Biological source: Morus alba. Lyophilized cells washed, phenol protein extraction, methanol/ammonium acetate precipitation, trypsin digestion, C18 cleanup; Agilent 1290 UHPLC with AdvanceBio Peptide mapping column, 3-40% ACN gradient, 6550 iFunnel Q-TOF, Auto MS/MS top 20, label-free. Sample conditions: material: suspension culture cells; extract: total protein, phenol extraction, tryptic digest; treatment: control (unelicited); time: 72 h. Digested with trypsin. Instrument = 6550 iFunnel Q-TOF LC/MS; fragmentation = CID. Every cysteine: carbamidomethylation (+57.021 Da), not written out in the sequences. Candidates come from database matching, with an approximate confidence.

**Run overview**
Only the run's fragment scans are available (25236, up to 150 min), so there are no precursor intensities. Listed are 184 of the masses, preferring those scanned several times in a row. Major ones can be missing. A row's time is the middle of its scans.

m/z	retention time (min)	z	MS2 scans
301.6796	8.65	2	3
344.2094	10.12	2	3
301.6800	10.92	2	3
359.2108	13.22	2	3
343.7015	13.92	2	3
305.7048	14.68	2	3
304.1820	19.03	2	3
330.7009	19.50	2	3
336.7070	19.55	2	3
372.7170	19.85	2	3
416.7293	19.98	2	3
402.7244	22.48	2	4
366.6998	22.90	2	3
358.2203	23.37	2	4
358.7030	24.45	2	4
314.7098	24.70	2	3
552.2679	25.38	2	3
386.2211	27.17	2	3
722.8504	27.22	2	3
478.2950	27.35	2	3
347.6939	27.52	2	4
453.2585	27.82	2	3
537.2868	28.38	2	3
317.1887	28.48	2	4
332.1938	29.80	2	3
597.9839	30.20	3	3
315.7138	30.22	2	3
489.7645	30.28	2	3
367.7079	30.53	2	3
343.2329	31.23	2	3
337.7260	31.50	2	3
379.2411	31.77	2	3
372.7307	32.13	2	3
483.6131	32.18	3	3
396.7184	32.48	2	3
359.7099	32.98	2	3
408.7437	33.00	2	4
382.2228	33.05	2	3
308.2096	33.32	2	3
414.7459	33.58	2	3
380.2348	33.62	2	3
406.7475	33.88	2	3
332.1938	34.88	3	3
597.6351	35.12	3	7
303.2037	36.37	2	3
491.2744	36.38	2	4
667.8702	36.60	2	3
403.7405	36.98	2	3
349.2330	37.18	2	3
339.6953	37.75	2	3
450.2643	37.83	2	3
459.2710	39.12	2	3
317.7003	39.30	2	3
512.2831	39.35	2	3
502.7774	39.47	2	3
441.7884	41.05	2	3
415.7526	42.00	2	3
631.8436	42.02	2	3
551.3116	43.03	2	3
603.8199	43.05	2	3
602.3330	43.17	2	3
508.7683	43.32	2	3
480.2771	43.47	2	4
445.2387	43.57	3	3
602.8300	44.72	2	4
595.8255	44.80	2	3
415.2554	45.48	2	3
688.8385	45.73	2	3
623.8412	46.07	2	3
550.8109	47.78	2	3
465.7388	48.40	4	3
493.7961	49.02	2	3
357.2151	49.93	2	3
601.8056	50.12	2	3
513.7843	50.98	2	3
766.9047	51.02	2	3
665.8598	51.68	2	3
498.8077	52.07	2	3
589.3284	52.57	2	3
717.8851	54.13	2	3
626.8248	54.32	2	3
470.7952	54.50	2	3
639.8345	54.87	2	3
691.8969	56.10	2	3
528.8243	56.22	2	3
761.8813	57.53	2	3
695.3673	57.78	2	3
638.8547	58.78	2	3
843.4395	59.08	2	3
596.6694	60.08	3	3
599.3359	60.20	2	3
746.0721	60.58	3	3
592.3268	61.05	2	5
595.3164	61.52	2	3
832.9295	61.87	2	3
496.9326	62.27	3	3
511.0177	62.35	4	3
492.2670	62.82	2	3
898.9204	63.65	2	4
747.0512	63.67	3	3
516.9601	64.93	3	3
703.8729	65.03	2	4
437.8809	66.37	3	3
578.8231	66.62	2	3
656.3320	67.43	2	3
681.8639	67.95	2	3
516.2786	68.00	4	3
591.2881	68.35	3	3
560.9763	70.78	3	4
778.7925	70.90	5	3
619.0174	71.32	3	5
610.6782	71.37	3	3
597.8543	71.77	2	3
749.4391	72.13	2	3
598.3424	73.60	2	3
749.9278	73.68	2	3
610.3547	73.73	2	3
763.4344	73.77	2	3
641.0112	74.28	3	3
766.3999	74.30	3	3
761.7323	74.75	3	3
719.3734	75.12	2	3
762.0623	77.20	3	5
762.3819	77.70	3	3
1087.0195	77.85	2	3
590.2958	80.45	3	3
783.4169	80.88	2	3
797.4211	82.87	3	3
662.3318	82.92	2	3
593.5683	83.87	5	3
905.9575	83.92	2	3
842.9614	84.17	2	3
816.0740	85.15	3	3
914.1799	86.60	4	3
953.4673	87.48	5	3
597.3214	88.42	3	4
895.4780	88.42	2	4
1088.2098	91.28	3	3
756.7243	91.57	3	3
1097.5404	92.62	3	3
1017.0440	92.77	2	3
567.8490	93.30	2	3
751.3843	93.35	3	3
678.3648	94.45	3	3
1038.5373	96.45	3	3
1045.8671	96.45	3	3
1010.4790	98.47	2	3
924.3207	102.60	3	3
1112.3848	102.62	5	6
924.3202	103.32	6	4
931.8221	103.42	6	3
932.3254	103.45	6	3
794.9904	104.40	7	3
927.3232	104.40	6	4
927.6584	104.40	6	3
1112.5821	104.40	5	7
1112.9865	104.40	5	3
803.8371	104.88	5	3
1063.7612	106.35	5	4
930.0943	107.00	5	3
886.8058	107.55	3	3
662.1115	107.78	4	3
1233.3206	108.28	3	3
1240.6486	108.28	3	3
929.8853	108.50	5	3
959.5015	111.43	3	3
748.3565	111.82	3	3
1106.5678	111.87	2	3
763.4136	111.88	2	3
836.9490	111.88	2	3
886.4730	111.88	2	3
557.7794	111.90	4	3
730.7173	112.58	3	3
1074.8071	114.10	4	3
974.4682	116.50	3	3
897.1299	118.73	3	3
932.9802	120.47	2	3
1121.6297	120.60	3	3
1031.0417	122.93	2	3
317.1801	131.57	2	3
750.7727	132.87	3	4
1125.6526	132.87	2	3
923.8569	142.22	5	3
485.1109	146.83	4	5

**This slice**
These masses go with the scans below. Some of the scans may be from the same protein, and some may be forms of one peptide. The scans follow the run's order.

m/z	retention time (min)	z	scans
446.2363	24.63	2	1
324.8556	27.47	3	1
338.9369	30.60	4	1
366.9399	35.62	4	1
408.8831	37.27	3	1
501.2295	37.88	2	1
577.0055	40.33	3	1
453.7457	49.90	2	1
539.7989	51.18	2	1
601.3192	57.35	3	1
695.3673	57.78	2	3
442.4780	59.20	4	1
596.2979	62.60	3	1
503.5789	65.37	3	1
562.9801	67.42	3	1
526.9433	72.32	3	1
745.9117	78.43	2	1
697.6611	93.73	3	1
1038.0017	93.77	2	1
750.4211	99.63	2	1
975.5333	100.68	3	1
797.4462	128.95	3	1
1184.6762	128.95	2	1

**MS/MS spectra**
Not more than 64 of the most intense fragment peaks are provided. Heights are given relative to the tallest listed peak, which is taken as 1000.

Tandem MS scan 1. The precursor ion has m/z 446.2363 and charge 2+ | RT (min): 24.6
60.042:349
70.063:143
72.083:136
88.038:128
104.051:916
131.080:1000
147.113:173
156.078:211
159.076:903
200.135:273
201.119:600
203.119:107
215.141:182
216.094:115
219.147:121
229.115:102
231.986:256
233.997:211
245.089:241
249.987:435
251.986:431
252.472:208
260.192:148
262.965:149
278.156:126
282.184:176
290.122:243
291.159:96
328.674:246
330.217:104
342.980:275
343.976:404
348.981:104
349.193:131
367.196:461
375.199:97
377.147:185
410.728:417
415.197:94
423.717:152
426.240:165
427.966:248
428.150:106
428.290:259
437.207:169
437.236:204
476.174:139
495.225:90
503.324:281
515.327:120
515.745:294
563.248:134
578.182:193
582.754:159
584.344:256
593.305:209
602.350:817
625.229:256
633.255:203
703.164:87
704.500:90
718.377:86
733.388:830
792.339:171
Top hit: SAMSSPLAK (confidence 0.95)
Protein: NifU-like protein 4 (L484_018328, W9QGE4, Morus notabilis)
Peak annotations:
60.042:349 <?>
70.063:143 <P immonium>
72.083:136 <?>
88.038:128 <?>
104.051:916 <M immonium>
131.080:1000 <a_2>
147.113:173 <y_1>
156.078:211 <?>
159.076:903 <b_2>
200.135:273 <?>
201.119:600 <?>
203.119:107 <?>
215.141:182 <?>
216.094:115 <?>
219.147:121 <?>
229.115:102 <?>
231.986:256 <?>
233.997:211 <?>
245.089:241 <?>
249.987:435 <?>
251.986:431 <?>
252.472:208 <?>
260.192:148 <?>
262.965:149 <?>
278.156:126 <?>
282.184:176 <?>
290.122:243 <b_3>
291.159:96 <?>
328.674:246 <?>
330.217:104 <?>
342.980:275 <?>
343.976:404 <?>
348.981:104 <?>
349.193:131 <?>
367.196:461 <y_7^2>
375.199:97 <?>
377.147:185 <b_4>
410.728:417 <?>
415.197:94 <?>
423.717:152 <?>
426.240:165 <?>
427.966:248 <?>
428.150:106 <?>
428.290:259 <y_4>
437.207:169 <?>
437.236:204 <p-H2O^2>
476.174:139 <?>
495.225:90 <?>
503.324:281 <?>
515.327:120 <y_5>
515.745:294 <?>
563.248:134 <?>
578.182:193 <?>
582.754:159 <?>
584.344:256 <y_6-H2O>
593.305:209 <?>
602.350:817 <y_6>
625.229:256 <?>
633.255:203 <?>
703.164:87 <?>
704.500:90 <?>
718.377:86 <?>
733.388:830 <y_7>
792.339:171 <?>

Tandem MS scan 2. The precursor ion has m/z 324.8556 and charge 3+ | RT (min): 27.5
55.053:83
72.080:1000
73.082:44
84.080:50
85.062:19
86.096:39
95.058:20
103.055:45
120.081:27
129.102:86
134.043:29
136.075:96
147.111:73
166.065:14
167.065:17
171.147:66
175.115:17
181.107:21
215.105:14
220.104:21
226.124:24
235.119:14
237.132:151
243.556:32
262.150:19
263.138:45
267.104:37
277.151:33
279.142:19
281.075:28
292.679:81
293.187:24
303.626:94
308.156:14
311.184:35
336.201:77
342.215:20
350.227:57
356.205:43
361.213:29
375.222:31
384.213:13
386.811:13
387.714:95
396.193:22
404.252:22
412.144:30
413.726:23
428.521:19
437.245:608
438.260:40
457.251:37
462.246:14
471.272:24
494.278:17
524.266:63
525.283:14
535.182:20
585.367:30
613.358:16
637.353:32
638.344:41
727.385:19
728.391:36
Top hit: VVHIYVDK (confidence 0.99)
Protein: RNA-binding protein 39 (L484_016527, W9QGD1, Morus notabilis)
Peak annotations:
55.053:83 <?>
72.080:1000 <V immonium>
73.082:44 <V immonium+i>
84.080:50 <K-NH3 immonium>
85.062:19 <?>
86.096:39 <L/I immonium>
95.058:20 <?>
103.055:45 <?>
120.081:27 <?>
129.102:86 <y_1-H2O>
134.043:29 <?>
136.075:96 <Y immonium>
147.111:73 <y_1>
166.065:14 <?>
167.065:17 <?>
171.147:66 <a_2>
175.115:17 <?>
181.107:21 <y_3^2>
215.105:14 <?>
220.104:21 <?>
226.124:24 <?>
235.119:14 <?>
237.132:151 <internal VH>
243.556:32 <?>
262.150:19 <?>
263.138:45 <internal YV>
267.104:37 <?>
277.151:33 <?>
279.142:19 <?>
281.075:28 <?>
292.679:81 <?>
293.187:24 <?>
303.626:94 <?>
308.156:14 <?>
311.184:35 <?>
336.201:77 <b_3>
342.215:20 <?>
350.227:57 <?>
356.205:43 <?>
361.213:29 <y_3>
375.222:31 <?>
384.213:13 <?>
386.811:13 <?>
387.714:95 <y_6^2>
396.193:22 <?>
404.252:22 <?>
412.144:30 <?>
413.726:23 <b_7^2>
428.521:19 <?>
437.245:608 <y_7^2>
438.260:40 <?>
457.251:37 <?>
462.246:14 <?>
471.272:24 <?>
494.278:17 <?>
524.266:63 <y_4>
525.283:14 <?>
535.182:20 <?>
585.367:30 <?>
613.358:16 <?>
637.353:32 <y_5>
638.344:41 <?>
727.385:19 <?>
728.391:36 <?>

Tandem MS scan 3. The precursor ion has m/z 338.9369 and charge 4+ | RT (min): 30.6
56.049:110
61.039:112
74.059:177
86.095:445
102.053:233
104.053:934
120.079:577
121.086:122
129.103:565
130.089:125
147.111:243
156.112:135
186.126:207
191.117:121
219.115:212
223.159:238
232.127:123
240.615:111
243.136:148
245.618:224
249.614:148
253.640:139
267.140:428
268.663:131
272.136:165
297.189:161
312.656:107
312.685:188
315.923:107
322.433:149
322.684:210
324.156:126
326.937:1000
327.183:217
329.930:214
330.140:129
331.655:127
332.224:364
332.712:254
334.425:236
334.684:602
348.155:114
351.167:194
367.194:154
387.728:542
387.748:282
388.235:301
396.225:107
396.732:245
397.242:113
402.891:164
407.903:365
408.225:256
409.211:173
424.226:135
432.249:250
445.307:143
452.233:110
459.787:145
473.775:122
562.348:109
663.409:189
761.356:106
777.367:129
Top hit: MKETAEAFLGKK (confidence 0.99)
Protein: Luminal-binding protein 5 (L484_007819, W9RWI9, Morus notabilis)
Peak annotations:
56.049:110 <?>
61.039:112 <?>
74.059:177 <y_1^2>
86.095:445 <L/I immonium>
102.053:233 <E immonium>
104.053:934 <M immonium>
120.079:577 <F immonium>
121.086:122 <?>
129.103:565 <?>
130.089:125 <y_1-NH3>
147.111:243 <y_1>
156.112:135 <?>
186.126:207 <?>
191.117:121 <?>
219.115:212 <?>
223.159:238 <y_4^2>
232.127:123 <?>
240.615:111 <?>
243.136:148 <?>
245.618:224 <b_4^2>
249.614:148 <?>
253.640:139 <?>
267.140:428 <?>
268.663:131 <?>
272.136:165 <b_5-H2O^2>
297.189:161 <?>
312.656:107 <?>
312.685:188 <?>
315.923:107 <?>
322.433:149 <?>
322.684:210 <?>
324.156:126 <?>
326.937:1000 <?>
327.183:217 <?>
329.930:214 <?>
330.140:129 <internal EAF-H2O>
331.655:127 <?>
332.224:364 <y_3>
332.712:254 <?>
334.425:236 <p-H2O^4>
334.684:602 <p-NH3^4>
348.155:114 <internal EAF>
351.167:194 <?>
367.194:154 <?>
387.728:542 <y_7-H2O^2>
387.748:282 <?>
388.235:301 <?>
396.225:107 <?>
396.732:245 <y_7^2>
397.242:113 <?>
402.891:164 <?>
407.903:365 <y_11^3>
408.225:256 <?>
409.211:173 <?>
424.226:135 <?>
432.249:250 <y_8^2>
445.307:143 <y_4>
452.233:110 <?>
459.787:145 <?>
473.775:122 <y_9-H2O^2>
562.348:109 <?>
663.409:189 <y_6>
761.356:106 <b_7>
777.367:129 <?>

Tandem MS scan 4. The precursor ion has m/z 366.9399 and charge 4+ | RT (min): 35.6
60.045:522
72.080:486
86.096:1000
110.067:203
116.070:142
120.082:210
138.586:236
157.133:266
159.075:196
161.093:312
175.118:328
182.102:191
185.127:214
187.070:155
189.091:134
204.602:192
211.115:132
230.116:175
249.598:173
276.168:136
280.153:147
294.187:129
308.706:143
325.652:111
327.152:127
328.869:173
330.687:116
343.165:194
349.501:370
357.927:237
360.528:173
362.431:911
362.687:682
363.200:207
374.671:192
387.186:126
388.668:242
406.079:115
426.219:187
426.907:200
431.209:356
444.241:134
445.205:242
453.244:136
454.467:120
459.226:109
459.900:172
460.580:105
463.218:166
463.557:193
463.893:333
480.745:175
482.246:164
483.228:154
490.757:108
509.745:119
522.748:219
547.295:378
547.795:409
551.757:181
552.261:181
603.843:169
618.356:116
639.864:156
Top hit: no reliable match

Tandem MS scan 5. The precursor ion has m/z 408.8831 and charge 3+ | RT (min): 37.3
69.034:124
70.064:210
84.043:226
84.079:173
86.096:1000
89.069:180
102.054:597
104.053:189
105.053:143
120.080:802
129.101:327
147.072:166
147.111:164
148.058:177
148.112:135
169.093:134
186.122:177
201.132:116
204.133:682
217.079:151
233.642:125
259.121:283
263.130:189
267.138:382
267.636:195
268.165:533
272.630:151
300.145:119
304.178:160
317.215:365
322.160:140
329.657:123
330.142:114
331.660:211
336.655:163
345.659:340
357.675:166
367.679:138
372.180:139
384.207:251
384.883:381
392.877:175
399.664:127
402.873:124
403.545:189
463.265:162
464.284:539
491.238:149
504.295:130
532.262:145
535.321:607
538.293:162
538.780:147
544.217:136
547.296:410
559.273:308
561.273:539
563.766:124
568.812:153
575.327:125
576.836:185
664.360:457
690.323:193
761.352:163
Against scan 3, this peptide measures about 128.09 Da lighter. The peaks in common include scan 3's b_7 and y_1. Moved by the same mass: scan 3's y_3 to 204.133 (y_2 here), y_4 to 317.215 (y_3 here), y_6 to 535.321 (y_5 here).
Top hit: MKETAEAFLGK (confidence 0.99)
Protein: Luminal-binding protein 5 (L484_007819, W9RWI9, Morus notabilis)
Peak annotations:
69.034:124 <?>
70.064:210 <?>
84.043:226 <E-H2O immonium>
84.079:173 <K-NH3 immonium>
86.096:1000 <L/I immonium>
89.069:180 <?>
102.054:597 <E immonium>
104.053:189 <M immonium>
105.053:143 <?>
120.080:802 <F immonium>
129.101:327 <y_1-H2O>
147.072:166 <?>
147.111:164 <y_1>
148.058:177 <?>
148.112:135 <?>
169.093:134 <?>
186.122:177 <y_2-H2O>
201.132:116 <?>
204.133:682 <y_2>
217.079:151 <?>
233.642:125 <?>
259.121:283 <?>
263.130:189 <?>
267.138:382 <?>
267.636:195 <?>
268.165:533 <y_5^2>
272.630:151 <b_5-NH3^2>
300.145:119 <?>
304.178:160 <?>
317.215:365 <y_3>
322.160:140 <?>
329.657:123 <?>
330.142:114 <?>
331.660:211 <?>
336.655:163 <b_6-H2O^2>
345.659:340 <b_6^2>
357.675:166 <?>
367.679:138 <?>
372.180:139 <b_7-H2O^2>
384.207:251 <?>
384.883:381 <?>
392.877:175 <?>
399.664:127 <?>
402.873:124 <p-H2O^3>
403.545:189 <?>
463.265:162 <?>
464.284:539 <y_4>
491.238:149 <?>
504.295:130 <?>
532.262:145 <?>
535.321:607 <y_5>
538.293:162 <y_10-H2O^2>
538.780:147 <y_10-NH3^2>
544.217:136 <?>
547.296:410 <y_10^2>
559.273:308 <?>
561.273:539 <b_5>
563.766:124 <?>
568.812:153 <?>
575.327:125 <?>
576.836:185 <?>
664.360:457 <y_6>
690.323:193 <b_6>
761.352:163 <b_7>

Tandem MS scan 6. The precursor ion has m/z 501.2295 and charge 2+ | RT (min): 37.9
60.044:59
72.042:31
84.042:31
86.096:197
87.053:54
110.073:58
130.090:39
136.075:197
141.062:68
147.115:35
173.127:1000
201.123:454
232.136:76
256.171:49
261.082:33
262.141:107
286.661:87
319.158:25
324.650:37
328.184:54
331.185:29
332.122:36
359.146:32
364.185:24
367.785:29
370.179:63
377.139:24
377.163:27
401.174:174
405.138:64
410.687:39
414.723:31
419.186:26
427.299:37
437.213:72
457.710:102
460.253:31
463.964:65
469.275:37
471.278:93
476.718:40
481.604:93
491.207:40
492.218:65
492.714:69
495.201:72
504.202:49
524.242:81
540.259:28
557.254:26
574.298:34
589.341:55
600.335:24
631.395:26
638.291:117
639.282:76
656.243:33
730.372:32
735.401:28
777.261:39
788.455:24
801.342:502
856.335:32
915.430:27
Top hit: SLYNFDDK (confidence 0.90)
Protein: Putative methionine--tRNA ligase (L484_011249, W9RLU8, Morus notabilis)
Peak annotations:
60.044:59 <a_1>
72.042:31 <?>
84.042:31 <?>
86.096:197 <L/I immonium>
87.053:54 <?>
110.073:58 <?>
130.090:39 <?>
136.075:197 <Y immonium>
141.062:68 <?>
147.115:35 <y_1>
173.127:1000 <a_2>
201.123:454 <b_2>
232.136:76 <?>
256.171:49 <?>
261.082:33 <?>
262.141:107 <y_2>
286.661:87 <?>
319.158:25 <?>
324.650:37 <?>
328.184:54 <?>
331.185:29 <?>
332.122:36 <?>
359.146:32 <?>
364.185:24 <b_3>
367.785:29 <?>
370.179:63 <?>
377.139:24 <?>
377.163:27 <y_3>
401.174:174 <y_6^2>
405.138:64 <?>
410.687:39 <?>
414.723:31 <?>
419.186:26 <?>
427.299:37 <?>
437.213:72 <?>
457.710:102 <y_7^2>
460.253:31 <?>
463.964:65 <?>
469.275:37 <?>
471.278:93 <?>
476.718:40 <?>
481.604:93 <?>
491.207:40 <?>
492.218:65 <p-H2O^2>
492.714:69 <p-NH3^2>
495.201:72 <?>
504.202:49 <?>
524.242:81 <y_4>
540.259:28 <?>
557.254:26 <?>
574.298:34 <?>
589.341:55 <?>
600.335:24 <?>
631.395:26 <?>
638.291:117 <y_5>
639.282:76 <?>
656.243:33 <?>
730.372:32 <?>
735.401:28 <?>
777.261:39 <?>
788.455:24 <?>
801.342:502 <y_6>
856.335:32 <?>
915.430:27 <?>

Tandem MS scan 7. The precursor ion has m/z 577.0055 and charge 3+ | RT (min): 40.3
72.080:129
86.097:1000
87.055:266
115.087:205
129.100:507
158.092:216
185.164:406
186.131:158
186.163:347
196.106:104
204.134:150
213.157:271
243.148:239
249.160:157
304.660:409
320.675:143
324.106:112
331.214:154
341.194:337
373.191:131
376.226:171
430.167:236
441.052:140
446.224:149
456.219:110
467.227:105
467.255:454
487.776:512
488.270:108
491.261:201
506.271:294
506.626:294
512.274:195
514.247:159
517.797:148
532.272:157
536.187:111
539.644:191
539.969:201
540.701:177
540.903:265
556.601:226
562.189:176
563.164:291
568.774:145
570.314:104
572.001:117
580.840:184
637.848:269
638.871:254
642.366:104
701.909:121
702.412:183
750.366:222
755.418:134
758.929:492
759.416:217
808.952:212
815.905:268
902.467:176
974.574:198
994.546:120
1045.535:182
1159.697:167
Top hit: IVNKDGKPYIQVNIK (confidence 0.90)
Protein: Luminal-binding protein 5 (L484_007819, W9RWI9, Morus notabilis)
Peak annotations:
72.080:129 <V immonium>
86.097:1000 <L/I immonium>
87.055:266 <N immonium>
115.087:205 <?>
129.100:507 <?>
158.092:216 <?>
185.164:406 <a_2>
186.131:158 <?>
186.163:347 <?>
196.106:104 <?>
204.134:150 <?>
213.157:271 <b_2>
243.148:239 <?>
249.160:157 <?>
304.660:409 <?>
320.675:143 <?>
324.106:112 <?>
331.214:154 <?>
341.194:337 <?>
373.191:131 <?>
376.226:171 <?>
430.167:236 <?>
441.052:140 <?>
446.224:149 <?>
456.219:110 <?>
467.227:105 <?>
467.255:454 <?>
487.776:512 <?>
488.270:108 <?>
491.261:201 <?>
506.271:294 <?>
506.626:294 <?>
512.274:195 <?>
514.247:159 <?>
517.797:148 <?>
532.272:157 <?>
536.187:111 <?>
539.644:191 <?>
539.969:201 <?>
540.701:177 <?>
540.903:265 <?>
556.601:226 <?>
562.189:176 <?>
563.164:291 <?>
568.774:145 <?>
570.314:104 <b_5>
572.001:117 <?>
580.840:184 <?>
637.848:269 <y_11^2>
638.871:254 <?>
642.366:104 <?>
701.909:121 <y_12^2>
702.412:183 <y_12^2+i>
750.366:222 <?>
755.418:134 <?>
758.929:492 <y_13^2>
759.416:217 <?>
808.952:212 <?>
815.905:268 <?>
902.467:176 <?>
974.574:198 <y_8>
994.546:120 <?>
1045.535:182 <?>
1159.697:167 <y_10>

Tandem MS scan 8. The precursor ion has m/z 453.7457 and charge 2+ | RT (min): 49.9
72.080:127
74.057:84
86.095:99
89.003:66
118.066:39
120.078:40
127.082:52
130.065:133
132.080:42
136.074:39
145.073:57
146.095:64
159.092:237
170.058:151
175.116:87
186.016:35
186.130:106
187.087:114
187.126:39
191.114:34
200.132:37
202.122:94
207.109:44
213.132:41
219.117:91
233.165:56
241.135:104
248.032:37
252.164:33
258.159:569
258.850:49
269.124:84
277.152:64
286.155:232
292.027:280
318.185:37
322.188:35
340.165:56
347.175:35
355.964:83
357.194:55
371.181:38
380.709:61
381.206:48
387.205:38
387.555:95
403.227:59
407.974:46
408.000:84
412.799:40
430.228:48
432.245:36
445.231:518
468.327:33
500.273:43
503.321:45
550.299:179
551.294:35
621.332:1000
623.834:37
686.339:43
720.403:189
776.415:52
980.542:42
Top hit: WVAFVER (confidence 0.99)
Protein: Putative methionine--tRNA ligase (L484_011249, W9RLU8, Morus notabilis)
Peak annotations:
72.080:127 <V immonium>
74.057:84 <?>
86.095:99 <?>
89.003:66 <?>
118.066:39 <?>
120.078:40 <?>
127.082:52 <?>
130.065:133 <?>
132.080:42 <?>
136.074:39 <?>
145.073:57 <?>
146.095:64 <?>
159.092:237 <W immonium>
170.058:151 <?>
175.116:87 <y_1>
186.016:35 <?>
186.130:106 <?>
187.087:114 <?>
187.126:39 <?>
191.114:34 <?>
200.132:37 <?>
202.122:94 <?>
207.109:44 <?>
213.132:41 <?>
219.117:91 <?>
233.165:56 <?>
241.135:104 <?>
248.032:37 <?>
252.164:33 <?>
258.159:569 <a_2>
258.850:49 <?>
269.124:84 <?>
277.152:64 <?>
286.155:232 <b_2>
292.027:280 <?>
318.185:37 <?>
322.188:35 <?>
340.165:56 <?>
347.175:35 <?>
355.964:83 <?>
357.194:55 <b_3>
371.181:38 <?>
380.709:61 <?>
381.206:48 <?>
387.205:38 <?>
387.555:95 <?>
403.227:59 <y_3>
407.974:46 <?>
408.000:84 <?>
412.799:40 <?>
430.228:48 <?>
432.245:36 <?>
445.231:518 <p-NH3^2>
468.327:33 <?>
500.273:43 <?>
503.321:45 <?>
550.299:179 <y_4>
551.294:35 <?>
621.332:1000 <y_5>
623.834:37 <?>
686.339:43 <?>
720.403:189 <y_6>
776.415:52 <?>
980.542:42 <?>

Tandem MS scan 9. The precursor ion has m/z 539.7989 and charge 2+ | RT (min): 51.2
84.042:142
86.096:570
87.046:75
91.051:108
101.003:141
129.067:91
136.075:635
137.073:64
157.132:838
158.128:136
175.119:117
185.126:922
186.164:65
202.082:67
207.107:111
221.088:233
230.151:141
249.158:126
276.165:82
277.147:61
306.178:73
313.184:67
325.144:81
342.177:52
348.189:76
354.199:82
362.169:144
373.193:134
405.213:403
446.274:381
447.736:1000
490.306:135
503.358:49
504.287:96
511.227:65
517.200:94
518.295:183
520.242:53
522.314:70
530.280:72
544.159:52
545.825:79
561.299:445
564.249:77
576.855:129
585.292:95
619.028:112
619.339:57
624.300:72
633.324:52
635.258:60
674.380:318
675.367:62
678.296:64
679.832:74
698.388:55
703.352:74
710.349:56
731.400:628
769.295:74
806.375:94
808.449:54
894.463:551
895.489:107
Top hit: ALYGIDGITR (confidence 0.99)
Protein: NifU-like protein 4 (L484_018328, W9QGE4, Morus notabilis)
Peak annotations:
84.042:142 <?>
86.096:570 <L/I immonium>
87.046:75 <?>
91.051:108 <?>
101.003:141 <?>
129.067:91 <?>
136.075:635 <Y immonium>
137.073:64 <?>
157.132:838 <a_2>
158.128:136 <?>
175.119:117 <y_1>
185.126:922 <b_2>
186.164:65 <?>
202.082:67 <?>
207.107:111 <?>
221.088:233 <?>
230.151:141 <?>
249.158:126 <?>
276.165:82 <y_2>
277.147:61 <?>
306.178:73 <?>
313.184:67 <?>
325.144:81 <?>
342.177:52 <?>
348.189:76 <b_3>
354.199:82 <?>
362.169:144 <?>
373.193:134 <?>
405.213:403 <b_4>
446.274:381 <y_4>
447.736:1000 <y_8^2>
490.306:135 <?>
503.358:49 <?>
504.287:96 <y_9^2>
511.227:65 <?>
517.200:94 <?>
518.295:183 <b_5>
520.242:53 <?>
522.314:70 <?>
530.280:72 <?>
544.159:52 <?>
545.825:79 <?>
561.299:445 <y_5>
564.249:77 <?>
576.855:129 <?>
585.292:95 <?>
619.028:112 <?>
619.339:57 <?>
624.300:72 <?>
633.324:52 <b_6>
635.258:60 <?>
674.380:318 <y_6>
675.367:62 <?>
678.296:64 <?>
679.832:74 <?>
698.388:55 <?>
703.352:74 <?>
710.349:56 <?>
731.400:628 <y_7>
769.295:74 <?>
806.375:94 <?>
808.449:54 <?>
894.463:551 <y_8>
895.489:107 <?>

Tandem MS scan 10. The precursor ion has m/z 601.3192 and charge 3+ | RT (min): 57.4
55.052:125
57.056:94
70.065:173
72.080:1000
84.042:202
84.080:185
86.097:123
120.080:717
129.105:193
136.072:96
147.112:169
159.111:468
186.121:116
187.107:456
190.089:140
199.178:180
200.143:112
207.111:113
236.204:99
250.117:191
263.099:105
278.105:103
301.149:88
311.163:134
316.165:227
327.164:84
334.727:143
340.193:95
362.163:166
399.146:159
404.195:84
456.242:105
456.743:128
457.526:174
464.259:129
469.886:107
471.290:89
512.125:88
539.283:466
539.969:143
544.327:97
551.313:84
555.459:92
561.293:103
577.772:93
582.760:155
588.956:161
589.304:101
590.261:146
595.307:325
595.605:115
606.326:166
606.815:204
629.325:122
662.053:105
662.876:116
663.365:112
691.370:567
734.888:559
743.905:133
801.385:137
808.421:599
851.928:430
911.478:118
Top hit: VSFSGIDGKPEDVLNPK (confidence 0.99)
Protein: Putative methionine--tRNA ligase (L484_011249, W9RLU8, Morus notabilis)
Peak annotations:
55.052:125 <?>
57.056:94 <?>
70.065:173 <P immonium>
72.080:1000 <V immonium>
84.042:202 <?>
84.080:185 <K-NH3 immonium>
86.097:123 <L/I immonium>
120.080:717 <F immonium>
129.105:193 <?>
136.072:96 <?>
147.112:169 <y_1>
159.111:468 <a_2>
186.121:116 <?>
187.107:456 <b_2>
190.089:140 <?>
199.178:180 <?>
200.143:112 <?>
207.111:113 <?>
236.204:99 <?>
250.117:191 <?>
263.099:105 <?>
278.105:103 <?>
301.149:88 <internal DGK>
311.163:134 <?>
316.165:227 <b_3-H2O>
327.164:84 <?>
334.727:143 <?>
340.193:95 <?>
362.163:166 <?>
399.146:159 <?>
404.195:84 <?>
456.242:105 <y_8^2>
456.743:128 <?>
457.526:174 <?>
464.259:129 <?>
469.886:107 <?>
471.290:89 <y_4>
512.125:88 <?>
539.283:466 <y_15^3>
539.969:143 <?>
544.327:97 <?>
551.313:84 <?>
555.459:92 <?>
561.293:103 <?>
577.772:93 <?>
582.760:155 <?>
588.956:161 <?>
589.304:101 <?>
590.261:146 <?>
595.307:325 <p-H2O^3>
595.605:115 <?>
606.326:166 <y_11^2>
606.815:204 <?>
629.325:122 <?>
662.053:105 <?>
662.876:116 <?>
663.365:112 <?>
691.370:567 <y_13^2>
734.888:559 <y_14^2>
743.905:133 <?>
801.385:137 <?>
808.421:599 <y_15^2>
851.928:430 <y_16^2>
911.478:118 <y_8>

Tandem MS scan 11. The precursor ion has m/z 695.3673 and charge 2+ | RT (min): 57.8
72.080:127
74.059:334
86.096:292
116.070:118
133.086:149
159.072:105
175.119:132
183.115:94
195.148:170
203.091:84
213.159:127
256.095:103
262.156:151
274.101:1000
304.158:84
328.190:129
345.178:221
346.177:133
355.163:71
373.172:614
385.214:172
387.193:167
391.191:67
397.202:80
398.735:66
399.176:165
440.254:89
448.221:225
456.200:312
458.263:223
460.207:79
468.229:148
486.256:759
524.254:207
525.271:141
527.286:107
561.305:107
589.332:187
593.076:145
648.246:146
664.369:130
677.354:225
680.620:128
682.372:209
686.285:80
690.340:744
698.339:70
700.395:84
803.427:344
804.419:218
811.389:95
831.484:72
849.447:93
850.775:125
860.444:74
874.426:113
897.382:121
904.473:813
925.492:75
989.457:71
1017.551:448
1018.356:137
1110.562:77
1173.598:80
Top hit: (fo)-SEKITITNDKGR (confidence 0.35)
Protein: Luminal-binding protein 5 (L484_007819, W9RWI9, Morus notabilis), if the peptide is right
Peak annotations:
72.080:127 <?>
74.059:334 <T immonium>
86.096:292 <L/I immonium>
116.070:118 <?>
133.086:149 <?>
159.072:105 <?>
175.119:132 <y_1>
183.115:94 <?>
195.148:170 <?>
203.091:84 <?>
213.159:127 <?>
256.095:103 <?>
262.156:151 <?>
274.101:1000 <?>
304.158:84 <?>
328.190:129 <?>
345.178:221 <a_3>
346.177:133 <?>
355.163:71 <b_3-H2O>
373.172:614 <b_3>
385.214:172 <?>
387.193:167 <?>
391.191:67 <?>
397.202:80 <?>
398.735:66 <?>
399.176:165 <?>
440.254:89 <?>
448.221:225 <?>
456.200:312 <?>
458.263:223 <?>
460.207:79 <?>
468.229:148 <?>
486.256:759 <b_4>
524.254:207 <?>
525.271:141 <?>
527.286:107 <?>
561.305:107 <?>
589.332:187 <?>
593.076:145 <?>
648.246:146 <?>
664.369:130 <?>
677.354:225 <?>
680.620:128 <?>
682.372:209 <b_6-H2O>
686.285:80 <?>
690.340:744 <y_6>
698.339:70 <?>
700.395:84 <b_6>
803.427:344 <y_7>
804.419:218 <?>
811.389:95 <?>
831.484:72 <?>
849.447:93 <?>
850.775:125 <?>
860.444:74 <?>
874.426:113 <?>
897.382:121 <?>
904.473:813 <y_8>
925.492:75 <?>
989.457:71 <?>
1017.551:448 <y_9>
1018.356:137 <?>
1110.562:77 <?>
1173.598:80 <?>

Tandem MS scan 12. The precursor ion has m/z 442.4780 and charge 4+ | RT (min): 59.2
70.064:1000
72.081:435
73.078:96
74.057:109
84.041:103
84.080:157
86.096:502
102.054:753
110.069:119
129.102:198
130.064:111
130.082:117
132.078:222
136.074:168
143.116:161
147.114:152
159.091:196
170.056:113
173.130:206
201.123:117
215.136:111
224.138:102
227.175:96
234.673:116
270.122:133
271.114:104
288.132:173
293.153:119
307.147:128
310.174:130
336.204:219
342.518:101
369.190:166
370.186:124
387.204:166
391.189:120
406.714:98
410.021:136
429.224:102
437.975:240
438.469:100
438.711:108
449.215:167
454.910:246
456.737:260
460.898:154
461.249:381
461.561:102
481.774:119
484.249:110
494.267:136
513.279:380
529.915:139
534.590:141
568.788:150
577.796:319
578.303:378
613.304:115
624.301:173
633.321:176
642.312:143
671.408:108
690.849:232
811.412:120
Top hit: unknown

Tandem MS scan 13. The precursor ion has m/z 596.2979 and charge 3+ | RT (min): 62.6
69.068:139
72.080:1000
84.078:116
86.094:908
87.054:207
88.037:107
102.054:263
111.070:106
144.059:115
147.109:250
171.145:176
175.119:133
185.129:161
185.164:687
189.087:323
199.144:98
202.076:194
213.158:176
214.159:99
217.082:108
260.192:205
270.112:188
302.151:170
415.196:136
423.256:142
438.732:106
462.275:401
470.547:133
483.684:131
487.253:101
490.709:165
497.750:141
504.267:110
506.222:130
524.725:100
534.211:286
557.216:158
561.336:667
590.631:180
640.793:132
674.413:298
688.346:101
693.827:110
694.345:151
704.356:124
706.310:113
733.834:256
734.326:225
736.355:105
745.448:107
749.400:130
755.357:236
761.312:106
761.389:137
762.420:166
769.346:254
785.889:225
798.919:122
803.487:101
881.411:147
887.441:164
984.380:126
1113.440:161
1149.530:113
Top hit: DTAIHEDDSEIVAMIK (confidence 0.90)
Protein: NifU-like protein 4 (L484_018328, W9QGE4, Morus notabilis)
Peak annotations:
69.068:139 <?>
72.080:1000 <V immonium>
84.078:116 <?>
86.094:908 <L/I immonium>
87.054:207 <?>
88.037:107 <a_1>
102.054:263 <E immonium>
111.070:106 <?>
144.059:115 <?>
147.109:250 <y_1>
171.145:176 <?>
175.119:133 <?>
185.129:161 <?>
185.164:687 <?>
189.087:323 <a_2>
199.144:98 <?>
202.076:194 <?>
213.158:176 <?>
214.159:99 <?>
217.082:108 <b_2>
260.192:205 <y_2>
270.112:188 <b_3-H2O>
302.151:170 <internal VAM>
415.196:136 <?>
423.256:142 <?>
438.732:106 <?>
462.275:401 <y_4>
470.547:133 <?>
483.684:131 <b_9-H2O^2>
487.253:101 <?>
490.709:165 <?>
497.750:141 <?>
504.267:110 <?>
506.222:130 <?>
524.725:100 <?>
534.211:286 <?>
557.216:158 <b_10^2>
561.336:667 <y_5>
590.631:180 <?>
640.793:132 <?>
674.413:298 <y_6>
688.346:101 <?>
693.827:110 <y_12^2>
694.345:151 <?>
704.356:124 <?>
706.310:113 <?>
733.834:256 <?>
734.326:225 <?>
736.355:105 <?>
745.448:107 <?>
749.400:130 <?>
755.357:236 <?>
761.312:106 <?>
761.389:137 <?>
762.420:166 <?>
769.346:254 <?>
785.889:225 <y_14^2>
798.919:122 <?>
803.487:101 <?>
881.411:147 <?>
887.441:164 <?>
984.380:126 <b_9>
1113.440:161 <b_10>
1149.530:113 <?>

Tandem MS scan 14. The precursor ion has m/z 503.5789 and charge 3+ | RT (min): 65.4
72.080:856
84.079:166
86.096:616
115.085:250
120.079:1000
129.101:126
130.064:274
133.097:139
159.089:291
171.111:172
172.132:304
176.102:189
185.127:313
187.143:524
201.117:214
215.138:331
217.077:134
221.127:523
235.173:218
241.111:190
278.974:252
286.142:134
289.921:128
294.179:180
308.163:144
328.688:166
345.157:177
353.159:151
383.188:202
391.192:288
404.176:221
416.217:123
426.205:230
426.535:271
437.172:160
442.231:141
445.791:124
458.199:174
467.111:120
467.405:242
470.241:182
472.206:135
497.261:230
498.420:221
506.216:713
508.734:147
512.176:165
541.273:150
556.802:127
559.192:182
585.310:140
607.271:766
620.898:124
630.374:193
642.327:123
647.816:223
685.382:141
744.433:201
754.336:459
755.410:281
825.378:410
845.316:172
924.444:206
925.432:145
Top hit: ITPSWVAFTDSER (confidence 0.90)
Protein: Luminal-binding protein 5 (L484_007819, W9RWI9, Morus notabilis)
Peak annotations:
72.080:856 <V immonium>
84.079:166 <?>
86.096:616 <L/I immonium>
115.085:250 <?>
120.079:1000 <F immonium>
129.101:126 <?>
130.064:274 <?>
133.097:139 <?>
159.089:291 <W immonium>
171.111:172 <?>
172.132:304 <?>
176.102:189 <?>
185.127:313 <?>
187.143:524 <a_2>
201.117:214 <?>
215.138:331 <b_2>
217.077:134 <?>
221.127:523 <?>
235.173:218 <?>
241.111:190 <?>
278.974:252 <?>
286.142:134 <internal TPS>
289.921:128 <?>
294.179:180 <b_3-H2O>
308.163:144 <?>
328.688:166 <?>
345.157:177 <?>
353.159:151 <?>
383.188:202 <?>
391.192:288 <y_3>
404.176:221 <?>
416.217:123 <?>
426.205:230 <?>
426.535:271 <?>
437.172:160 <?>
442.231:141 <?>
445.791:124 <?>
458.199:174 <?>
467.111:120 <?>
467.405:242 <?>
470.241:182 <internal PSWV>
472.206:135 <?>
497.261:230 <?>
498.420:221 <?>
506.216:713 <y_4>
508.734:147 <?>
512.176:165 <?>
541.273:150 <?>
556.802:127 <?>
559.192:182 <?>
585.310:140 <b_5>
607.271:766 <y_5>
620.898:124 <?>
630.374:193 <?>
642.327:123 <?>
647.816:223 <y_11^2>
685.382:141 <?>
744.433:201 <?>
754.336:459 <y_6>
755.410:281 <b_7>
825.378:410 <y_7>
845.316:172 <?>
924.444:206 <y_8>
925.432:145 <?>

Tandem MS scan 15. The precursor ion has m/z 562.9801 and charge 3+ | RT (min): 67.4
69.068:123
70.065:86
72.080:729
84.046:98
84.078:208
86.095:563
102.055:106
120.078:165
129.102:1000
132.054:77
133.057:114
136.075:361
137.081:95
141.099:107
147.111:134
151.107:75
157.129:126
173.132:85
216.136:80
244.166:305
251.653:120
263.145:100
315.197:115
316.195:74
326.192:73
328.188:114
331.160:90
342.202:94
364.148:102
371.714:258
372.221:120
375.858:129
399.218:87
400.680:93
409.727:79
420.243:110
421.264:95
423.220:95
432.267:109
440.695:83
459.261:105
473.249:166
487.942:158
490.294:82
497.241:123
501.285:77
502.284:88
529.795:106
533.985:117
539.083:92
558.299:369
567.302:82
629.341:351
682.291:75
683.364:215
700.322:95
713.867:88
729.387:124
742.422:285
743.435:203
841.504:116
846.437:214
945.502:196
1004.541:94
Top hit: TKPAGVEYVIAGWAPK (confidence 0.99)
Protein: Glutathione S-transferase (L484_025426, W9RCX8, Morus notabilis)
Peak annotations:
69.068:123 <?>
70.065:86 <P immonium>
72.080:729 <V immonium>
84.046:98 <?>
84.078:208 <?>
86.095:563 <L/I immonium>
102.055:106 <E immonium>
120.078:165 <?>
129.102:1000 <y_1-H2O>
132.054:77 <?>
133.057:114 <?>
136.075:361 <Y immonium>
137.081:95 <?>
141.099:107 <?>
147.111:134 <y_1>
151.107:75 <?>
157.129:126 <?>
173.132:85 <?>
216.136:80 <?>
244.166:305 <y_2>
251.653:120 <?>
263.145:100 <?>
315.197:115 <y_3>
316.195:74 <?>
326.192:73 <?>
328.188:114 <?>
331.160:90 <?>
342.202:94 <?>
364.148:102 <?>
371.714:258 <y_7^2>
372.221:120 <?>
375.858:129 <?>
399.218:87 <?>
400.680:93 <?>
409.727:79 <?>
420.243:110 <?>
421.264:95 <?>
423.220:95 <?>
432.267:109 <?>
440.695:83 <?>
459.261:105 <?>
473.249:166 <b_9^2>
487.942:158 <?>
490.294:82 <?>
497.241:123 <?>
501.285:77 <y_4>
502.284:88 <?>
529.795:106 <b_10^2>
533.985:117 <?>
539.083:92 <?>
558.299:369 <y_5>
567.302:82 <y_10^2>
629.341:351 <y_6>
682.291:75 <?>
683.364:215 <b_7>
700.322:95 <?>
713.867:88 <b_14-NH3^2>
729.387:124 <y_14^2>
742.422:285 <y_7>
743.435:203 <?>
841.504:116 <y_8>
846.437:214 <b_8>
945.502:196 <b_9>
1004.541:94 <y_9>

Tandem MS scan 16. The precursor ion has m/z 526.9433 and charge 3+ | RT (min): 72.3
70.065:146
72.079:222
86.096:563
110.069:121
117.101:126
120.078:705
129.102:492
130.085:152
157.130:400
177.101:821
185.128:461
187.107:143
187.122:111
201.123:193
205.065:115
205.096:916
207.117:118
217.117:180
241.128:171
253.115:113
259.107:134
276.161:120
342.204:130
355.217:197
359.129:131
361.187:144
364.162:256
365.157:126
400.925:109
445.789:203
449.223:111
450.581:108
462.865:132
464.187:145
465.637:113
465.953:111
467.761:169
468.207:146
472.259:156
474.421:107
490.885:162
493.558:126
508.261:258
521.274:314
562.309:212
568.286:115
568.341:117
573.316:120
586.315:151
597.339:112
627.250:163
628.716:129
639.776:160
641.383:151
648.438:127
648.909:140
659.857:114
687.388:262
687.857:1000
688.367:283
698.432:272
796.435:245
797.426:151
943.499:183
Top hit: GFGFVQFAQLEHAK (confidence 0.90)
Protein: RNA-binding protein 39 (L484_016527, W9QGD1, Morus notabilis)
Peak annotations:
70.065:146 <?>
72.079:222 <V immonium>
86.096:563 <L/I immonium>
110.069:121 <H immonium>
117.101:126 <?>
120.078:705 <F immonium>
129.102:492 <y_1-H2O>
130.085:152 <y_1-NH3>
157.130:400 <?>
177.101:821 <a_2>
185.128:461 <?>
187.107:143 <?>
187.122:111 <?>
201.123:193 <y_2-NH3>
205.065:115 <?>
205.096:916 <b_2>
207.117:118 <?>
217.117:180 <?>
241.128:171 <?>
253.115:113 <?>
259.107:134 <?>
276.161:120 <?>
342.204:130 <?>
355.217:197 <?>
359.129:131 <?>
361.187:144 <?>
364.162:256 <?>
365.157:126 <?>
400.925:109 <?>
445.789:203 <?>
449.223:111 <?>
450.581:108 <?>
462.865:132 <?>
464.187:145 <?>
465.637:113 <?>
465.953:111 <?>
467.761:169 <?>
468.207:146 <?>
472.259:156 <y_8^2>
474.421:107 <?>
490.885:162 <?>
493.558:126 <?>
508.261:258 <b_5>
521.274:314 <p-NH3^3>
562.309:212 <?>
568.286:115 <?>
568.341:117 <?>
573.316:120 <?>
586.315:151 <?>
597.339:112 <y_5>
627.250:163 <?>
628.716:129 <?>
639.776:160 <?>
641.383:151 <?>
648.438:127 <?>
648.909:140 <?>
659.857:114 <?>
687.388:262 <?>
687.857:1000 <y_12^2>
688.367:283 <?>
698.432:272 <?>
796.435:245 <y_7>
797.426:151 <?>
943.499:183 <y_8>

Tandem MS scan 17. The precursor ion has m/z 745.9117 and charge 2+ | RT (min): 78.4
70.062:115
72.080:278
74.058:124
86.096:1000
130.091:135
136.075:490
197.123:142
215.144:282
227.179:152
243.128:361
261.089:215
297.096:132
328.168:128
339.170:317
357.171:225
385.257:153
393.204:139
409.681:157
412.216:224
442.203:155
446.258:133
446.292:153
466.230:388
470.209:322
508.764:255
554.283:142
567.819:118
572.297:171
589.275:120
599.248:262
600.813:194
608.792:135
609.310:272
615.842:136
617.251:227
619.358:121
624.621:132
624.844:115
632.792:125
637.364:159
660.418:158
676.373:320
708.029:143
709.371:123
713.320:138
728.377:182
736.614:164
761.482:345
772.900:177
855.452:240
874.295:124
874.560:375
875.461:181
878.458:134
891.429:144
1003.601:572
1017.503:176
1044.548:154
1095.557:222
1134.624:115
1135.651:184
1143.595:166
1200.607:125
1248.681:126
Top hit: ELNMELTTISVLK (confidence 0.99)
Protein: Putative methionine--tRNA ligase (L484_011249, W9RLU8, Morus notabilis)
Peak annotations:
70.062:115 <?>
72.080:278 <V immonium>
74.058:124 <T immonium>
86.096:1000 <L/I immonium>
130.091:135 <?>
136.075:490 <?>
197.123:142 <?>
215.144:282 <?>
227.179:152 <?>
243.128:361 <b_2>
261.089:215 <?>
297.096:132 <?>
328.168:128 <?>
339.170:317 <b_3-H2O>
357.171:225 <b_3>
385.257:153 <?>
393.204:139 <?>
409.681:157 <?>
412.216:224 <?>
442.203:155 <?>
446.258:133 <?>
446.292:153 <y_4>
466.230:388 <?>
470.209:322 <b_4-H2O>
508.764:255 <?>
554.283:142 <?>
567.819:118 <y_10^2>
572.297:171 <?>
589.275:120 <?>
599.248:262 <b_5-H2O>
600.813:194 <?>
608.792:135 <?>
609.310:272 <?>
615.842:136 <y_11-H2O^2>
617.251:227 <b_5>
619.358:121 <?>
624.621:132 <?>
624.844:115 <y_11^2>
632.792:125 <?>
637.364:159 <?>
660.418:158 <y_6>
676.373:320 <?>
708.029:143 <?>
709.371:123 <?>
713.320:138 <b_6-NH3>
728.377:182 <?>
736.614:164 <?>
761.482:345 <y_7>
772.900:177 <?>
855.452:240 <?>
874.295:124 <?>
874.560:375 <y_8>
875.461:181 <?>
878.458:134 <?>
891.429:144 <?>
1003.601:572 <y_9>
1017.503:176 <?>
1044.548:154 <?>
1095.557:222 <?>
1134.624:115 <y_10>
1135.651:184 <?>
1143.595:166 <?>
1200.607:125 <?>
1248.681:126 <y_11>

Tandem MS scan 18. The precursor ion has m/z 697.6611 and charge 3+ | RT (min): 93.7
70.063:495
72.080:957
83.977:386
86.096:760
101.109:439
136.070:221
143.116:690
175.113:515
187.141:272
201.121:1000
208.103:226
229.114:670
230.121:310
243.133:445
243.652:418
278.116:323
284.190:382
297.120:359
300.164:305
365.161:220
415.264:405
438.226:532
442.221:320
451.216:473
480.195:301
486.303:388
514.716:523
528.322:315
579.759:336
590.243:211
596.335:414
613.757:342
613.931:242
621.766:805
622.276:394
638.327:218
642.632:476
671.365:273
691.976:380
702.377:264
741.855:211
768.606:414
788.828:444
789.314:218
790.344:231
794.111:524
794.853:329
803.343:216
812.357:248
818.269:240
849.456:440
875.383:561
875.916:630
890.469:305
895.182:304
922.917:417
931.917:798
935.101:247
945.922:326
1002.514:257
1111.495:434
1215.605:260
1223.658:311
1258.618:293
Top hit: VEIESLFDGVDFSEPLTR with a calcium ion in place of two protons (+37.947 Da); the site is not settled (confidence 0.40)
Protein: Luminal-binding protein 5 (L484_007819, W9RWI9, Morus notabilis), if the peptide is right
Peak annotations:
70.063:495 <P immonium>
72.080:957 <V immonium>
83.977:386 <?>
86.096:760 <L/I immonium>
101.109:439 <?>
136.070:221 <?>
143.116:690 <?>
175.113:515 <?>
187.141:272 <?>
201.121:1000 <a_2>
208.103:226 <?>
229.114:670 <?>
230.121:310 <?>
243.133:445 <?>
243.652:418 <y_4^2>
278.116:323 <?>
284.190:382 <?>
297.120:359 <?>
300.164:305 <?>
365.161:220 <?>
415.264:405 <?>
438.226:532 <?>
442.221:320 <?>
451.216:473 <?>
480.195:301 <?>
486.303:388 <y_4>
514.716:523 <?>
528.322:315 <?>
579.759:336 <y_10^2>
590.243:211 <?>
596.335:414 <?>
613.757:342 <?>
613.931:242 <?>
621.766:805 <?>
622.276:394 <?>
638.327:218 <?>
642.632:476 <?>
671.365:273 <b_6>
691.976:380 <p-NH3^3>
702.377:264 <y_6>
741.855:211 <?>
768.606:414 <?>
788.828:444 <?>
789.314:218 <?>
790.344:231 <?>
794.111:524 <?>
794.853:329 <?>
803.343:216 <?>
812.357:248 <?>
818.269:240 <?>
849.456:440 <y_7>
875.383:561 <y_15^2>
875.916:630 <?>
890.469:305 <?>
895.182:304 <?>
922.917:417 <y_16-H2O^2>
931.917:798 <y_16^2>
935.101:247 <?>
945.922:326 <?>
1002.514:257 <?>
1111.495:434 <?>
1215.605:260 <?>
1223.658:311 <?>
1258.618:293 <?>

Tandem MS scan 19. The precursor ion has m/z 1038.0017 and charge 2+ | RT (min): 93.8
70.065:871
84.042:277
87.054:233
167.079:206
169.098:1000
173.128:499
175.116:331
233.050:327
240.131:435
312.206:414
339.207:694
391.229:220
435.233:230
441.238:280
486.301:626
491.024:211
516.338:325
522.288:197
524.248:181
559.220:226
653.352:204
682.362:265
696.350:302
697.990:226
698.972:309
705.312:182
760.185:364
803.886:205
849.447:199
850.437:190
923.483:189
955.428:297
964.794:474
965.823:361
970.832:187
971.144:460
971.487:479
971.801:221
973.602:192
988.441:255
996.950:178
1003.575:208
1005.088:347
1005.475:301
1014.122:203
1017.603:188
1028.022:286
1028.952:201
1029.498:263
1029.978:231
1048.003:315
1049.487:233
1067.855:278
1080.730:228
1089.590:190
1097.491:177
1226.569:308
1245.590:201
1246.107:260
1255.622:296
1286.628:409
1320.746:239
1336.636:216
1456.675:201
Top hit: unknown

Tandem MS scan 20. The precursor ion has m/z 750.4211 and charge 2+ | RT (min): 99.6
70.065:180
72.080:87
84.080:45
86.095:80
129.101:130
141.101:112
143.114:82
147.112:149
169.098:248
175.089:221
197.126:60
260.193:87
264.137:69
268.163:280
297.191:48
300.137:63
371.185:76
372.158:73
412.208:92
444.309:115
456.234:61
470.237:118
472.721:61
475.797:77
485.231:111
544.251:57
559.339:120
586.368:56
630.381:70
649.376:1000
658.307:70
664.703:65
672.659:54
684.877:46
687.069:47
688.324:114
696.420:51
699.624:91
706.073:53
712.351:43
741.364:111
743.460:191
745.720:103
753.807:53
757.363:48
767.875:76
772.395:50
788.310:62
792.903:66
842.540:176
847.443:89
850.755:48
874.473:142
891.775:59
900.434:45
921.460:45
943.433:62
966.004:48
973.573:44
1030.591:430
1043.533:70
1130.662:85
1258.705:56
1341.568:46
Top hit: MAPAVGMVLADLALK (confidence 0.99)
Protein: Putative sarcosine oxidase (L484_019852, W9S9T8, Morus notabilis)
Peak annotations:
70.065:180 <P immonium>
72.080:87 <V immonium>
84.080:45 <K-NH3 immonium>
86.095:80 <L/I immonium>
129.101:130 <y_1-H2O>
141.101:112 <?>
143.114:82 <?>
147.112:149 <y_1>
169.098:248 <?>
175.089:221 <a_2>
197.126:60 <?>
260.193:87 <y_2>
264.137:69 <?>
268.163:280 <internal PAV>
297.191:48 <?>
300.137:63 <b_3>
371.185:76 <?>
372.158:73 <?>
412.208:92 <?>
444.309:115 <y_4>
456.234:61 <?>
470.237:118 <b_5>
472.721:61 <?>
475.797:77 <?>
485.231:111 <?>
544.251:57 <?>
559.339:120 <y_5>
586.368:56 <?>
630.381:70 <y_6>
649.376:1000 <y_13^2>
658.307:70 <b_7>
664.703:65 <?>
672.659:54 <?>
684.877:46 <?>
687.069:47 <?>
688.324:114 <?>
696.420:51 <?>
699.624:91 <?>
706.073:53 <?>
712.351:43 <?>
741.364:111 <?>
743.460:191 <y_7>
745.720:103 <?>
753.807:53 <?>
757.363:48 <b_8>
767.875:76 <?>
772.395:50 <?>
788.310:62 <?>
792.903:66 <?>
842.540:176 <y_8>
847.443:89 <?>
850.755:48 <?>
874.473:142 <?>
891.775:59 <?>
900.434:45 <?>
921.460:45 <?>
943.433:62 <?>
966.004:48 <?>
973.573:44 <y_9>
1030.591:430 <y_10>
1043.533:70 <?>
1130.662:85 <?>
1258.705:56 <?>
1341.568:46 <?>

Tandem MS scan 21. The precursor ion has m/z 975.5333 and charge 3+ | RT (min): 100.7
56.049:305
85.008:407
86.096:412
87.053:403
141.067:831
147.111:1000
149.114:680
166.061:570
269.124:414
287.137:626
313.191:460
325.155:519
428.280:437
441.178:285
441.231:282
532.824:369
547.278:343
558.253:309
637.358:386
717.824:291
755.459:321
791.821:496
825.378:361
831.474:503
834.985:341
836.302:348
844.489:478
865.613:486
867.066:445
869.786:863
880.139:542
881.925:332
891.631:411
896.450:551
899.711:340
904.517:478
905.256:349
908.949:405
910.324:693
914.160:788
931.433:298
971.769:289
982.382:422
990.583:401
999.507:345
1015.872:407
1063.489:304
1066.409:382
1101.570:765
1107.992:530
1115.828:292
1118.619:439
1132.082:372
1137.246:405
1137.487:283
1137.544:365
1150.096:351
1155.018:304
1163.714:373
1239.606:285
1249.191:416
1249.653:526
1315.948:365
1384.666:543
Top hit: none found

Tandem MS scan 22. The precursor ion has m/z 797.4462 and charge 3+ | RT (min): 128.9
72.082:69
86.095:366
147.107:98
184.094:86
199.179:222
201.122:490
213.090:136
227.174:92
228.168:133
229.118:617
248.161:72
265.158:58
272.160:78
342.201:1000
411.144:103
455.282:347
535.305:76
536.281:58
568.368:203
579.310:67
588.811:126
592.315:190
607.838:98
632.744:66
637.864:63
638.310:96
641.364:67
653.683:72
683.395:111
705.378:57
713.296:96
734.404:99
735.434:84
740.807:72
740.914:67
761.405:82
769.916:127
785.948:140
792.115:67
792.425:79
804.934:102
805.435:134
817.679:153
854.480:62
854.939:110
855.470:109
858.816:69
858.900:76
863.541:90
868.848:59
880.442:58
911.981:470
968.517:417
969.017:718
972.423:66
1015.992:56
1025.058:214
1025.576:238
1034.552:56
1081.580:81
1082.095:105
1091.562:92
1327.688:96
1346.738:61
Top hit: unidentified

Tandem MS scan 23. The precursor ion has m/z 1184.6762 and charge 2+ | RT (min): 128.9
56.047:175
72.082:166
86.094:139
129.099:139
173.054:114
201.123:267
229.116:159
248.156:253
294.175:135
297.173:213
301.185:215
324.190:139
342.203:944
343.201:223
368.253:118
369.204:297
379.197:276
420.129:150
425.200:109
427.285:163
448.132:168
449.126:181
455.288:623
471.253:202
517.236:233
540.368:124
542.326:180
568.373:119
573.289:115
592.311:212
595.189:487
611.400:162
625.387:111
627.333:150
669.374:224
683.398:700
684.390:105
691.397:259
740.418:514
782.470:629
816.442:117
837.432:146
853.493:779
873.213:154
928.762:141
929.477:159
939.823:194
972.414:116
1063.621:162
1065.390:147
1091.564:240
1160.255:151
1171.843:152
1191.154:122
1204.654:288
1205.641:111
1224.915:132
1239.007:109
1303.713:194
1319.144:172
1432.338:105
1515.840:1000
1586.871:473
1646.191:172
Top hit: DILLLDVAPLTLGIETVGGVMTK (confidence 0.99)
Protein: Luminal-binding protein 5 (L484_007819, W9RWI9, Morus notabilis)
Peak annotations:
56.047:175 <?>
72.082:166 <V immonium>
86.094:139 <L/I immonium>
129.099:139 <?>
173.054:114 <?>
201.123:267 <a_2>
229.116:159 <b_2>
248.156:253 <y_2>
294.175:135 <?>
297.173:213 <?>
301.185:215 <?>
324.190:139 <b_3-H2O>
342.203:944 <b_3>
343.201:223 <?>
368.253:118 <?>
369.204:297 <?>
379.197:276 <y_3>
420.129:150 <?>
425.200:109 <?>
427.285:163 <?>
448.132:168 <?>
449.126:181 <?>
455.288:623 <b_4>
471.253:202 <?>
517.236:233 <?>
540.368:124 <?>
542.326:180 <?>
568.373:119 <b_5>
573.289:115 <?>
592.311:212 <y_6>
595.189:487 <?>
611.400:162 <?>
625.387:111 <?>
627.333:150 <?>
669.374:224 <?>
683.398:700 <b_6>
684.390:105 <?>
691.397:259 <?>
740.418:514 <?>
782.470:629 <b_7>
816.442:117 <?>
837.432:146 <?>
853.493:779 <b_8>
873.213:154 <?>
928.762:141 <?>
929.477:159 <?>
939.823:194 <?>
972.414:116 <?>
1063.621:162 <b_10>
1065.390:147 <?>
1091.564:240 <y_11>
1160.255:151 <?>
1171.843:152 <?>
1191.154:122 <?>
1204.654:288 <y_12>
1205.641:111 <?>
1224.915:132 <?>
1239.007:109 <?>
1303.713:194 <?>
1319.144:172 <?>
1432.338:105 <?>
1515.840:1000 <y_15>
1586.871:473 <y_16>
1646.191:172 <?>

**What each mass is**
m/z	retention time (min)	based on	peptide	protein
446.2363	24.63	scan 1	SAMSSPLAK	NifU-like protein 4 (W9QGE4)
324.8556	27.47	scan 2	VVHIYVDK	RNA-binding protein 39 (W9QGD1)
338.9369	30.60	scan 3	MKETAEAFLGKK	Luminal-binding protein 5 (W9RWI9)
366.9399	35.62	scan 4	unassigned	-
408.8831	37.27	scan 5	MKETAEAFLGK	Luminal-binding protein 5 (W9RWI9)
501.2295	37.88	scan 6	SLYNFDDK	Putative methionine--tRNA ligase (W9RLU8)
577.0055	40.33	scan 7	IVNKDGKPYIQVNIK	Luminal-binding protein 5 (W9RWI9)
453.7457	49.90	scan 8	WVAFVER	Putative methionine--tRNA ligase (W9RLU8)
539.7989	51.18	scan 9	ALYGIDGITR	NifU-like protein 4 (W9QGE4)
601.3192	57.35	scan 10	VSFSGIDGKPEDVLNPK	Putative methionine--tRNA ligase (W9RLU8)
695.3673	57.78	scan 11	(fo)-SEKITITNDKGR (only a guess)	Luminal-binding protein 5 (W9RWI9), if the peptide is right
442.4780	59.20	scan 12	unassigned	-
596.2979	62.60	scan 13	DTAIHEDDSEIVAMIK	NifU-like protein 4 (W9QGE4)
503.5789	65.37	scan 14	ITPSWVAFTDSER	Luminal-binding protein 5 (W9RWI9)
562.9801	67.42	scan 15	TKPAGVEYVIAGWAPK	Glutathione S-transferase (W9RCX8)
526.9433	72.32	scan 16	GFGFVQFAQLEHAK	RNA-binding protein 39 (W9QGD1)
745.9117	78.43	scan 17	ELNMELTTISVLK	Putative methionine--tRNA ligase (W9RLU8)
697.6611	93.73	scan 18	VEIESLFDGVDFSEPLTR plus a calcium ion in place of two protons (+37.947 Da), site not determined (only a guess)	Luminal-binding protein 5 (W9RWI9), if the peptide is right
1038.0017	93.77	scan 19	unassigned	-
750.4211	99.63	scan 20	MAPAVGMVLADLALK	Putative sarcosine oxidase (W9S9T8)
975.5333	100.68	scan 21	unassigned	-
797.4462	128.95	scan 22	unassigned	-
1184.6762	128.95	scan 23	DILLLDVAPLTLGIETVGGVMTK	Luminal-binding protein 5 (W9RWI9)

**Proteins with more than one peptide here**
- Scans 1, 9 and 13: 3 peptides of NifU-like protein 4 (L484_018328, W9QGE4, Morus notabilis). These scans cover residues 119-137 and 187-202 of its 286 residues.
- Scans 2 and 16: 2 peptides of RNA-binding protein 39 (L484_016527, W9QGD1, Morus notabilis). These scans cover residues 355-368 and 519-526 of its 773 residues.
- Scans 3, 5, 7, 14 and 23: 5 peptides of Luminal-binding protein 5 (L484_007819, W9RWI9, Morus notabilis). These scans cover residues 69-81, 126-140, 160-171 and 422-444 of its 667 residues. Scans 11 and 18 may belong here too.
- Scans 6, 8, 10 and 17: 4 peptides of Putative methionine--tRNA ligase (L484_011249, W9RLU8, Morus notabilis). These scans cover residues 41-48, 52-58, 72-84 and 321-337 of its 380 residues.